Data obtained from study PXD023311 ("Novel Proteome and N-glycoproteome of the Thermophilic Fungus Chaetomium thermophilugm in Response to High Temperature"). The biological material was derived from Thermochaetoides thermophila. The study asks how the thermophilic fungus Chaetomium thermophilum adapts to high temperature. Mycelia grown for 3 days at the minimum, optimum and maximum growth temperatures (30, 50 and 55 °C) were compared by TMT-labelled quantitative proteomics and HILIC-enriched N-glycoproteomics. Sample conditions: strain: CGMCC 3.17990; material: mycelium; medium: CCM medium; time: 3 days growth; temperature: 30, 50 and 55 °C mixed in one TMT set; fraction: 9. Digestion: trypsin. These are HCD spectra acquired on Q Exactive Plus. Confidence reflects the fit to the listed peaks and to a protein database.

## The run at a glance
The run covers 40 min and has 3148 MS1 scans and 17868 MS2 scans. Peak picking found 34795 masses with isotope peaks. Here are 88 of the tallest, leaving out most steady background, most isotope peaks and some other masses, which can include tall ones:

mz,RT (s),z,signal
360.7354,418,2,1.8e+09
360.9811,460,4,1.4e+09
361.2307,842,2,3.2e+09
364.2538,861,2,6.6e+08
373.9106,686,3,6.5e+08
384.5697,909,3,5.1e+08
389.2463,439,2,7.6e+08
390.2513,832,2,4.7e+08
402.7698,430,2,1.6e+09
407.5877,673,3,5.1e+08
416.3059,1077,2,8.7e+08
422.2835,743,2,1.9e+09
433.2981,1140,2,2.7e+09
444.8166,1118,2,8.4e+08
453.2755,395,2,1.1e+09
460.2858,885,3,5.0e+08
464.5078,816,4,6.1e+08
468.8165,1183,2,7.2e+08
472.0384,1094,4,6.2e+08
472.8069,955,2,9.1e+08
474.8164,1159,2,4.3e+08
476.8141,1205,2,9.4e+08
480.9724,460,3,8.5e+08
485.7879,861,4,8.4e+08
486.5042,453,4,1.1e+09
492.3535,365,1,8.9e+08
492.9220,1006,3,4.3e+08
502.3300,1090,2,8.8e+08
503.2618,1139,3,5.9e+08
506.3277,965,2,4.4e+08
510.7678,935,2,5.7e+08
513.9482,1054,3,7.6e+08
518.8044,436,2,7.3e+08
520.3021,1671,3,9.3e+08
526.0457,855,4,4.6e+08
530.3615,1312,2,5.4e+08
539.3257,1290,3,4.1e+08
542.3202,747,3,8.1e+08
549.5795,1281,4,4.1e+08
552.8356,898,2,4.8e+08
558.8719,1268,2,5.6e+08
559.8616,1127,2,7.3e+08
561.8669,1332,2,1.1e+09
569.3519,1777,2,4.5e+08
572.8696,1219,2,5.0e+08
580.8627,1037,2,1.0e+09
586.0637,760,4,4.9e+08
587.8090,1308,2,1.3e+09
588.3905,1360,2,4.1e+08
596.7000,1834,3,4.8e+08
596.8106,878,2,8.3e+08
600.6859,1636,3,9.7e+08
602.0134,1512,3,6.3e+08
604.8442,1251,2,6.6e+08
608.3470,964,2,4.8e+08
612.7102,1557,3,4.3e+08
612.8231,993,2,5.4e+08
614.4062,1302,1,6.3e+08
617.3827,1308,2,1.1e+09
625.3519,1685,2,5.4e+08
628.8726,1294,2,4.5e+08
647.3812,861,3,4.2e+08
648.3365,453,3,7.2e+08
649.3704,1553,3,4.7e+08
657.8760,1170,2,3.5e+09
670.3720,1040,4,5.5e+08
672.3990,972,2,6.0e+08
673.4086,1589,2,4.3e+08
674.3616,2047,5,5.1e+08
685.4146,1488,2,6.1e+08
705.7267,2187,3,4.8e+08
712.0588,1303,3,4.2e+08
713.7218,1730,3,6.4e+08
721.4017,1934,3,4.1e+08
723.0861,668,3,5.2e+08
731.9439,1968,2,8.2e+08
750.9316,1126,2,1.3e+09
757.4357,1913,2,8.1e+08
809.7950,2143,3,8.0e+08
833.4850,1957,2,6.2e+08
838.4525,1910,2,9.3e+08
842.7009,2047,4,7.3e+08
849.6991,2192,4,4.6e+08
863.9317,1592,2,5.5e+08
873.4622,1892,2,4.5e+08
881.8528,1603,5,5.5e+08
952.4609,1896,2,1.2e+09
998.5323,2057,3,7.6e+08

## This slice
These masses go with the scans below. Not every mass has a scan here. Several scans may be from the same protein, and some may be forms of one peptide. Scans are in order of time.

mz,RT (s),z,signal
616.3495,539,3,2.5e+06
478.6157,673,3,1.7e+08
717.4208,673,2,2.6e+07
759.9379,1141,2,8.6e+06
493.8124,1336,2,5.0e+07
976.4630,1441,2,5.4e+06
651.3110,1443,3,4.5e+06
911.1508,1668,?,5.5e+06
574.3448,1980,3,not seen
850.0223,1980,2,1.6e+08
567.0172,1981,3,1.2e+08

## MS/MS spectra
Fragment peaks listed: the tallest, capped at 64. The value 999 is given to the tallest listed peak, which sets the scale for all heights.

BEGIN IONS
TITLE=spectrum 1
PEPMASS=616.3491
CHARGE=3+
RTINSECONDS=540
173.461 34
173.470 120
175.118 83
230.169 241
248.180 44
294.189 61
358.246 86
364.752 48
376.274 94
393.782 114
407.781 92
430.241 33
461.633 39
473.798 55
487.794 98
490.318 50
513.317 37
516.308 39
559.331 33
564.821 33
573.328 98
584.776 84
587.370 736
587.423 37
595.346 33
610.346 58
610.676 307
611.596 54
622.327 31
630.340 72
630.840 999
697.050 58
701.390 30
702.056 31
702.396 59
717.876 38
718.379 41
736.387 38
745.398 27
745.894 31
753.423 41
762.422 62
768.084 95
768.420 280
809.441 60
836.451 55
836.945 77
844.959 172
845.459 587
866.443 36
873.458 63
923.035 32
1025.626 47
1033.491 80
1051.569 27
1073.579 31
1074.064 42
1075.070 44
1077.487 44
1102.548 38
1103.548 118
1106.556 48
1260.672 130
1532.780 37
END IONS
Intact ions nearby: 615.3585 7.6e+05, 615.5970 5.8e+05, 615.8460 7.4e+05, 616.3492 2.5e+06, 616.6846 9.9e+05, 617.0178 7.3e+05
Peak identities: 230.169 whole tag; 294.189 y3(2+); 358.246 b2(2+); 376.274 y1; 407.781 b3(2+); 487.794 b4(2+); 490.318 y2; 516.308 b5(2+); 573.328 b6(2+); 587.370 y3; 587.423 b1; 610.346 prec-18(3+); 610.676 prec-17(3+); 622.327 b7-17(2+); 630.840 b7(2+); 702.396 y4; 736.387 b9(2+); 873.458 y6; 1033.491 y7; 1260.672 b7
Proposed peptide: (tmt)-K(tmt)QVC(cam)GNDPNK(tmt)
Confidence: almost certain
Protein: T-complex protein 1 subunit zeta (CTHT_0019120, G0S2Z9, Chaetomium thermophilum)

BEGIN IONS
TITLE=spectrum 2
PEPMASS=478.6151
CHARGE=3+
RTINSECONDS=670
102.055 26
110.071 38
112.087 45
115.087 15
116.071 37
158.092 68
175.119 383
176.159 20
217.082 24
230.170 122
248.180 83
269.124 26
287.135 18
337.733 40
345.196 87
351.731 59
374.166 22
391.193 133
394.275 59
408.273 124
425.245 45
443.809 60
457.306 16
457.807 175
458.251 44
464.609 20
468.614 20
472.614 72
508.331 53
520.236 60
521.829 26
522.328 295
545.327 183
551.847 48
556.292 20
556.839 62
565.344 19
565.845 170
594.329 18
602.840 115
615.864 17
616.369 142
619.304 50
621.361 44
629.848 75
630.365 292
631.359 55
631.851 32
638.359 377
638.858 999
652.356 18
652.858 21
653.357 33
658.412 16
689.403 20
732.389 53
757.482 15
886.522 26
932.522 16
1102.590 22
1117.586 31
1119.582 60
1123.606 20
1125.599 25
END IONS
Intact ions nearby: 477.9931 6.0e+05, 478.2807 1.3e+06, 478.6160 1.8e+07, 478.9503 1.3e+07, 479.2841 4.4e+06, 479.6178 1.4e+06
Peak identities: 102.055 immonium E; 112.087 immonium R-17; 158.092 y1-17; 175.119 y1; 217.082 int ES; 230.170 whole tag; 287.135 y2-17; 345.196 b1; 351.731 b2(2+); 374.166 y3-17; 391.193 y3; 408.273 b3(2+); 457.807 b4(2+); 472.614 prec-18(3+); 520.236 y4; 522.328 b5(2+); 545.327 y7(2+); 556.839 b6-18(2+); 565.845 b6(2+); 619.304 y5; 621.361 b7-18(2+); 630.365 b7(2+); 732.389 y6
Proposed peptide: (tmt)-DK(tmt)LVESER
Confidence: almost certain
Protein: T-complex protein 1 subunit zeta (CTHT_0019120, G0S2Z9, Chaetomium thermophilum)

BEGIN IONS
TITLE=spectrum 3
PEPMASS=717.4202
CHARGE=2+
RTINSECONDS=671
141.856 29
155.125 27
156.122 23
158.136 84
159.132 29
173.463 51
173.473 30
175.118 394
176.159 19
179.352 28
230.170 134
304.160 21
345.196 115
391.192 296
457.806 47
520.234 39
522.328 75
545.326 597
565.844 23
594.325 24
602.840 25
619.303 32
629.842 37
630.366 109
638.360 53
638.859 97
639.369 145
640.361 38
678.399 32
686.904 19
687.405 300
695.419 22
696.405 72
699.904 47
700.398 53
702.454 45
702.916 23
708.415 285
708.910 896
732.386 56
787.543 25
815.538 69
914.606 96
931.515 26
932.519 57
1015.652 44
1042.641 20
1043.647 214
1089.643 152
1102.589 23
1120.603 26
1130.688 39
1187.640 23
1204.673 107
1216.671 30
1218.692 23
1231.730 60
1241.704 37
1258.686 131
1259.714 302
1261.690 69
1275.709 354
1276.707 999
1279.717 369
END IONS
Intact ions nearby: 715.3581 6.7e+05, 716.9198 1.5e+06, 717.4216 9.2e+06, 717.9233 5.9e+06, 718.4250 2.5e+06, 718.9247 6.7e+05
The same neutral mass as scan 2, in a different charge state and at about the same time. The peaks in common include scan 2's b6(2+), b7(2+), y1, y3, y4, y5, y6 and y7(2+).
Peak identities: 175.118 y1; 230.170 whole tag; 304.160 y2; 345.196 b1; 391.192 y3; 457.806 b4(2+); 520.234 y4; 522.328 b5(2+); 545.326 y7(2+); 565.844 b6(2+); 619.303 y5; 630.366 b7(2+); 702.454 b2; 708.415 prec-18(2+); 708.910 prec-17(2+); 732.386 y6; 787.543 a3; 815.538 b3; 914.606 b4; 1015.652 a5; 1043.647 b5; 1089.643 y7; 1130.688 b6; 1231.730 a7; 1241.704 b7-18; 1259.714 b7
Proposed peptide: (tmt)-DK(tmt)LVESER
Confidence: almost certain
Protein: T-complex protein 1 subunit zeta (CTHT_0019120, G0S2Z9, Chaetomium thermophilum)

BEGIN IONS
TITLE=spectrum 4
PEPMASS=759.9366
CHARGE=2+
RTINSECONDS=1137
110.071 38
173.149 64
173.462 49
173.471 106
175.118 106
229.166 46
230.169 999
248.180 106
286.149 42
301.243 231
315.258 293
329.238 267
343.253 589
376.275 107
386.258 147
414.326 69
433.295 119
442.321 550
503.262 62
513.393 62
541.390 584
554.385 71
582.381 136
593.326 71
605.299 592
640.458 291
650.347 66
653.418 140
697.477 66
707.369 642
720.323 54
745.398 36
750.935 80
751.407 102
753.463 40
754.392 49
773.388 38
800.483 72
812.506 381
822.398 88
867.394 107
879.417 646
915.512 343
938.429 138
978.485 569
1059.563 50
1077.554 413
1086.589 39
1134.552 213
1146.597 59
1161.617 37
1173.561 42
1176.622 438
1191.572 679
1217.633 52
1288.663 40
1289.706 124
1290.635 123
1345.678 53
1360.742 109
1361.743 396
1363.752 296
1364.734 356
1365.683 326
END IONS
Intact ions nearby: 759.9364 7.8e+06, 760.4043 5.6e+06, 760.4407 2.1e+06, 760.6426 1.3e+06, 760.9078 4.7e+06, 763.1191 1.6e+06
Peak identities: 230.169 whole tag; 315.258 a1; 343.253 b1; 376.275 y1; 414.326 a2; 433.295 y2; 442.321 b2; 513.393 a3; 541.390 b3; 593.326 y3; 640.458 b4; 650.347 y4; 697.477 b5; 707.369 y5; 750.935 prec-18(2+); 812.506 b6; 822.398 y6; 879.417 y7; 978.485 y8; 1077.554 y9; 1176.622 y10
Proposed peptide: (tmt)-IVVVGDGGC(cam)GK(tmt)
Confidence: almost certain
Protein: Uncharacterized protein (CTHT_0006440, G0RYE8, Chaetomium thermophilum)
Probable second peptide in the scan: (tmt)-VGPVAFDSGSAAGR (2+, m/z 760.41): 175.118 y1; 386.258 b2; 582.381 b4; 605.299 y7; 653.418 b5; 720.323 y8; 800.483 b6; 867.394 y9; 915.512 b7; 938.429 y10; 1059.563 b9; 1134.552 y12; 1146.597 b10; 1191.572 y13; 1217.633 b11; 1288.663 b12

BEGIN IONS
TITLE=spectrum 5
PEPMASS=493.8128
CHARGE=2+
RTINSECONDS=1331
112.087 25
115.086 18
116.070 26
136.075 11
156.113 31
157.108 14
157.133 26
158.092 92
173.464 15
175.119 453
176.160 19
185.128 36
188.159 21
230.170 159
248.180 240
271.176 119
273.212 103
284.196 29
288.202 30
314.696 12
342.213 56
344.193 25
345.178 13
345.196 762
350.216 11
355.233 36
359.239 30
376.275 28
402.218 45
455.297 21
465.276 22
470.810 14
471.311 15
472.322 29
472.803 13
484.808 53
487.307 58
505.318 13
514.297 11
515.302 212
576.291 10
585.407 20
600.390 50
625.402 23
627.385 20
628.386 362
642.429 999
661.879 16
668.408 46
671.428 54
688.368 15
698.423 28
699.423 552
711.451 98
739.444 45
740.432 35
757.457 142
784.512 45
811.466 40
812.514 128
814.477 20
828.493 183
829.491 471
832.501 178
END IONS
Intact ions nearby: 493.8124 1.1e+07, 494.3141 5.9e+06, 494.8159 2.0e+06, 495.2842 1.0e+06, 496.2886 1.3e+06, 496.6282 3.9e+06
Peak identities: 112.087 immonium R-17; 157.108 y1-18; 157.133 int LA-28; 158.092 y1-17; 175.119 y1; 185.128 int LA; 230.170 whole tag; 271.176 y2-17; 284.196 int GIL; 288.202 y2; 342.213 y3-17; 345.196 b1; 355.233 int GILA; 359.239 y3; 402.218 b2; 455.297 y4-17; 472.322 y4; 484.808 prec-18(2+); 487.307 a3; 515.302 b3; 585.407 y5; 600.390 a4; 625.402 y6-17; 628.386 b4; 642.429 y6; 671.428 a5; 699.423 b5; 784.512 a6; 812.514 b6
Proposed peptide: (tmt)-N(deam)GILALR
Confidence: almost certain
Protein: T-complex protein 1 subunit zeta (CTHT_0019120, G0S2Z9, Chaetomium thermophilum)

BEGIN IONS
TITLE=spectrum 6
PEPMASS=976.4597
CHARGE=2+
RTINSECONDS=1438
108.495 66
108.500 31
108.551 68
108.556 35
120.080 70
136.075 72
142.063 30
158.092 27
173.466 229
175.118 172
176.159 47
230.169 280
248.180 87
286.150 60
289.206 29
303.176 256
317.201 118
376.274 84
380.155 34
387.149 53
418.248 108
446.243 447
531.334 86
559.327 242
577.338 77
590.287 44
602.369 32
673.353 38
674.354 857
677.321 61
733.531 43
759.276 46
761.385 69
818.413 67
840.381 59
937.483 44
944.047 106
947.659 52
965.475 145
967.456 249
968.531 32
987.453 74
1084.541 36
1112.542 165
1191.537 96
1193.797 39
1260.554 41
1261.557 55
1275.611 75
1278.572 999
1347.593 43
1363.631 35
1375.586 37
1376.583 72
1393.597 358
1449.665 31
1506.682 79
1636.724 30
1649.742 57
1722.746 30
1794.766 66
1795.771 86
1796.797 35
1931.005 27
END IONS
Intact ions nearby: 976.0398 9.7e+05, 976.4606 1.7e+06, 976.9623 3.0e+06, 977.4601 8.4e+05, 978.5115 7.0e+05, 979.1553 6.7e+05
Peak identities: 120.080 immonium F; 136.075 immonium Y; 158.092 y1-17; 175.118 y1; 230.169 whole tag; 286.150 y2-17; 289.206 a1; 303.176 y2; 317.201 b1; 418.248 a2; 446.243 b2; 531.334 a3; 559.327 b3; 590.287 y5; 674.354 b4; 677.321 y6; 761.385 b5; 818.413 b6; 840.381 y7; 937.483 a7; 965.475 b7; 967.456 prec-18(2+); 987.453 y8; 1084.541 a8; 1112.542 b8; 1191.537 y10; 1260.554 y11-18; 1261.557 y11-18 M+1; 1275.611 b9; 1278.572 y11; 1375.586 y12-18; 1393.597 y12; 1449.665 b11; 1506.682 y13; 1649.742 b13
Proposed peptide: (tmt)-SEIN(deam)SGFFYSSAEQR
Confidence: almost certain
Protein: T-complex protein 1 subunit zeta (CTHT_0019120, G0S2Z9, Chaetomium thermophilum)

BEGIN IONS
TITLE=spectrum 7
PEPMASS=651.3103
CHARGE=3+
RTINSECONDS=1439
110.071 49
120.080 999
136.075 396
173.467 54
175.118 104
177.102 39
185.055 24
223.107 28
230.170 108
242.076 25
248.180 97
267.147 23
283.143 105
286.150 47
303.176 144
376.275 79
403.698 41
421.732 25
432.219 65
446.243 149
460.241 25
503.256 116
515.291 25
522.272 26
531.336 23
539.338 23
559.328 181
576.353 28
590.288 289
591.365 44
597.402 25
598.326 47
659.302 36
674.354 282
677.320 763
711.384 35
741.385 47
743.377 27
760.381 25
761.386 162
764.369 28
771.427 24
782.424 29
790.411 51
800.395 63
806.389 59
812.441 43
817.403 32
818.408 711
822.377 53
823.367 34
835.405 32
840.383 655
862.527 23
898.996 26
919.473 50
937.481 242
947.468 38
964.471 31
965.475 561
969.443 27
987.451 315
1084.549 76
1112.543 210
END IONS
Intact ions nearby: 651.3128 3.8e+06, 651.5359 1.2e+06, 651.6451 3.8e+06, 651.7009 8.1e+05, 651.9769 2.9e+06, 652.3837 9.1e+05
Same neutral mass as scan 6, at another charge and at about the same time. Recurring here: that scan's b7, b8, y1, y2, y5, y6, y7 and y8.
Peak identities: 120.080 immonium F; 136.075 immonium Y; 175.118 y1; 230.170 whole tag; 286.150 y2-17; 303.176 y2; 432.219 y3; 446.243 b2; 503.256 y4; 531.336 a3; 559.328 b3; 590.288 y5; 674.354 b4; 677.320 y6; 743.377 b5-18; 761.386 b5; 790.411 a6; 800.395 b6-18; 818.408 b6; 822.377 y7-18; 840.383 y7; 937.481 a7; 947.468 b7-18; 965.475 b7; 969.443 y8-18; 987.451 y8; 1084.549 a8; 1112.543 b8
Proposed peptide: (tmt)-SEIN(deam)SGFFYSSAEQR
Confidence: almost certain
Protein: T-complex protein 1 subunit zeta (CTHT_0019120, G0S2Z9, Chaetomium thermophilum)

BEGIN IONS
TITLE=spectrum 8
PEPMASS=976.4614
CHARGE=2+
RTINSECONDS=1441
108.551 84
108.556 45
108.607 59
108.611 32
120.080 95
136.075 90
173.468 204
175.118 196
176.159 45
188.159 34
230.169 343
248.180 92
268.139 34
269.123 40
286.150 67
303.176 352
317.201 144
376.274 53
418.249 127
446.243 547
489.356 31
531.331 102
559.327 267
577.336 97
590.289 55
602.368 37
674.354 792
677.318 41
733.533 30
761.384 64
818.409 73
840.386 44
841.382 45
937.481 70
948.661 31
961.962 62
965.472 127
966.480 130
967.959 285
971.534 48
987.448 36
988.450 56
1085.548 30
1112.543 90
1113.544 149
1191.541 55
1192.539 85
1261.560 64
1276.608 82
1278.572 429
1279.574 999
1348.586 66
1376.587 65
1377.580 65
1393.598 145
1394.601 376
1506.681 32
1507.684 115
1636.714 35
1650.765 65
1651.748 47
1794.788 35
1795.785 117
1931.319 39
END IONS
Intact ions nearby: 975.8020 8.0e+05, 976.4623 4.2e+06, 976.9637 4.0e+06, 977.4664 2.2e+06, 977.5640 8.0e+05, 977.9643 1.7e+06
Same neutral mass as scan 7, in a different charge state and at about the same time. Shared peaks include scan 7's b7, b8, y1, y2, y5, y6, y7 and y8.
Peak identities: 120.080 immonium F; 136.075 immonium Y; 175.118 y1; 230.169 whole tag; 286.150 y2-17; 303.176 y2; 317.201 b1; 418.249 a2; 446.243 b2; 531.331 a3; 559.327 b3; 590.289 y5; 674.354 b4; 677.318 y6; 761.384 b5; 818.409 b6; 840.386 y7; 841.382 y7 M+1; 937.481 a7; 965.472 b7; 966.480 b7 M+1; 987.448 y8; 1112.543 b8; 1191.541 y10; 1278.572 y11; 1393.598 y12; 1506.681 y13
Proposed peptide: (tmt)-SEIN(deam)SGFFYSSAEQR
Confidence: almost certain
Protein: T-complex protein 1 subunit zeta (CTHT_0019120, G0S2Z9, Chaetomium thermophilum)

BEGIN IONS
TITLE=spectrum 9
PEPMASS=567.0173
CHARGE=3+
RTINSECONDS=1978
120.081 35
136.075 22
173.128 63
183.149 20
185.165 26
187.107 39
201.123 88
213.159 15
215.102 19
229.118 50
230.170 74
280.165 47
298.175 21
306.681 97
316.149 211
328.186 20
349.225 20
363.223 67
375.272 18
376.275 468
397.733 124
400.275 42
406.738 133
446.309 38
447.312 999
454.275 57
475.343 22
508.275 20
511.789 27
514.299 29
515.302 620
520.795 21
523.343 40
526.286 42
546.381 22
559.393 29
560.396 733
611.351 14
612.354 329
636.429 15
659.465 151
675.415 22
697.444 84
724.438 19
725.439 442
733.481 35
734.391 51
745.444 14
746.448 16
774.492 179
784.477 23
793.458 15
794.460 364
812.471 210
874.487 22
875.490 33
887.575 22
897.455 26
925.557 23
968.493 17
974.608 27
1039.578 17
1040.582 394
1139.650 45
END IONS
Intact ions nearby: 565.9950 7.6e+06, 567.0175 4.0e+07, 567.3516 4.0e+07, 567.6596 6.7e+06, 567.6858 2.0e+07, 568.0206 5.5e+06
Peak identities: 173.128 int LS-28; 185.165 int VL-28; 187.107 int DV-28; 201.123 int LS; 213.159 int VL; 215.102 int DV; 229.118 int ID; 230.170 whole tag; 280.165 int PLS-18; 298.175 int PLS; 316.149 int SLD; 328.186 int LDV; 376.275 y1; 400.275 b2; 447.312 y2; 515.302 b3; 526.286 int PLSLD; 560.396 y3; 612.354 b4; 659.465 y4; 697.444 a5; 725.439 b5; 774.492 y5; 784.477 a6; 794.460 b6-18; 812.471 b6; 887.575 y6; 925.557 b7; 974.608 y7; 1040.582 b8; 1139.650 b9
Proposed peptide: (tmt)-GIDPLSLDVLAK(tmt)
Confidence: almost certain
Protein: T-complex protein 1 subunit zeta (CTHT_0019120, G0S2Z9, Chaetomium thermophilum)
Probable second peptide in the scan: (tmt)-FEVEYAPLFK(tmt) (3+, m/z 567.66): 523.343 y2; 636.429 y3; 733.481 y4; 734.391 b4; 897.455 b5; 968.493 b6

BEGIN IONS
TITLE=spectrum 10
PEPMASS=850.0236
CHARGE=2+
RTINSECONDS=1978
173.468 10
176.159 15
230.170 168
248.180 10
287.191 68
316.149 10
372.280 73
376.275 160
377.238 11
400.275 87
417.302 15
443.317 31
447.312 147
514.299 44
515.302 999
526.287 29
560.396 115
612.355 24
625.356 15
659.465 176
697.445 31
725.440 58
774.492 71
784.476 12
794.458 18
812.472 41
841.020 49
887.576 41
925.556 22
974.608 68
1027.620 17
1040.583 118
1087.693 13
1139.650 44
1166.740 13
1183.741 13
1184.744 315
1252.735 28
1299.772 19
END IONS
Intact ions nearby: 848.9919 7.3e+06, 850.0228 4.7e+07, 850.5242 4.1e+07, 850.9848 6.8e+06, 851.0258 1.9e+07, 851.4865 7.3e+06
Same neutral mass as scan 9, at another charge and at about the same time. The peaks in common include scan 9's b9, y1, y2, y3, y4, y5, y6 and y7.
Peak identities: 230.170 whole tag; 287.191 b1; 316.149 int SLD; 372.280 a2; 376.275 y1; 400.275 b2; 447.312 y2; 515.302 b3; 526.287 int PLSLD; 560.396 y3; 612.355 b4; 625.356 int PLSLDV; 659.465 y4; 697.445 a5; 725.440 b5; 774.492 y5; 784.476 a6; 794.458 b6-18; 812.472 b6; 841.020 prec-18(2+); 887.576 y6; 925.556 b7; 974.608 y7; 1040.583 b8; 1087.693 y8; 1139.650 b9; 1166.740 y9-18; 1184.744 y9; 1252.735 b10; 1299.772 y10
Proposed peptide: (tmt)-GIDPLSLDVLAK(tmt)
Confidence: almost certain
Protein: T-complex protein 1 subunit zeta (CTHT_0019120, G0S2Z9, Chaetomium thermophilum)

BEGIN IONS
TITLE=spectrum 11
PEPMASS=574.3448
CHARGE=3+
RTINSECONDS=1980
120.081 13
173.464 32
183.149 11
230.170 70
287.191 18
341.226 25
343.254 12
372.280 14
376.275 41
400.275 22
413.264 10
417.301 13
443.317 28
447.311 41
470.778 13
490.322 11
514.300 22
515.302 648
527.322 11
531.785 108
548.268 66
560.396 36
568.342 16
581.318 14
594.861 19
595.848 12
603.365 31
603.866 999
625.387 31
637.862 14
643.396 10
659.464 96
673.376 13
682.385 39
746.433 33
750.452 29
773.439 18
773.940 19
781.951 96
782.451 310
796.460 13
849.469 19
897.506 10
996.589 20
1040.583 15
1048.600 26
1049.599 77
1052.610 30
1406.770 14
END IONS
Relative to scan 10, the neutral mass is about 21.98 Da heavier. Recurring here: that scan's b1, b2, b3, y1, y2, y3 and y4. Shifted by that mass: that scan's y7 to 996.589.
Peak identities: 230.170 whole tag; 287.191 b1; 372.280 a2; 376.275 y1; 400.275 b2; 447.311 y2; 515.302 b3; 548.268 int PLSLD(na); 560.396 y3; 568.342 prec-18(3+); 594.861 y9-18(2+); 603.866 y9(2+); 659.464 y4; 996.589 y7
Proposed peptide: (tmt)-GIDPLSLDVLAK(tmt) with a sodium ion in place of a proton (+21.982 Da); the site is not settled
Confidence: highly likely
Protein: T-complex protein 1 subunit zeta (CTHT_0019120, G0S2Z9, Chaetomium thermophilum)

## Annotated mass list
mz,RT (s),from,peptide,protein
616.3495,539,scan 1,(tmt)-K(tmt)QVC(cam)GNDPNK(tmt),T-complex protein 1 subunit zeta (G0S2Z9)
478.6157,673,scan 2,(tmt)-DK(tmt)LVESER,T-complex protein 1 subunit zeta (G0S2Z9)
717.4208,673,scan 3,(tmt)-DK(tmt)LVESER,T-complex protein 1 subunit zeta (G0S2Z9)
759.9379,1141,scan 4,(tmt)-IVVVGDGGC(cam)GK(tmt),Uncharacterized protein (G0RYE8)
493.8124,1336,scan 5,(tmt)-N(deam)GILALR,T-complex protein 1 subunit zeta (G0S2Z9)
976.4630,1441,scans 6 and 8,(tmt)-SEIN(deam)SGFFYSSAEQR,T-complex protein 1 subunit zeta (G0S2Z9)
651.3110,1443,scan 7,(tmt)-SEIN(deam)SGFFYSSAEQR,T-complex protein 1 subunit zeta (G0S2Z9)
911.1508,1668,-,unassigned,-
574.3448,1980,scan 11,"(tmt)-GIDPLSLDVLAK(tmt), carrying a sodium ion in place of a proton (+21.982 Da) at an undetermined site",T-complex protein 1 subunit zeta (G0S2Z9)
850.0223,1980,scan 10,(tmt)-GIDPLSLDVLAK(tmt),T-complex protein 1 subunit zeta (G0S2Z9)
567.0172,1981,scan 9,(tmt)-GIDPLSLDVLAK(tmt),T-complex protein 1 subunit zeta (G0S2Z9)

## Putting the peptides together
- Scans 1, 2, 3, 5, 6, 7, 8, 9, 10 and 11: 5 peptides of T-complex protein 1 subunit zeta (CTHT_0019120, G0S2Z9, Chaetomium thermophilum). These scans cover residues 242-264, 279-288 and 297-315 of its 546 residues.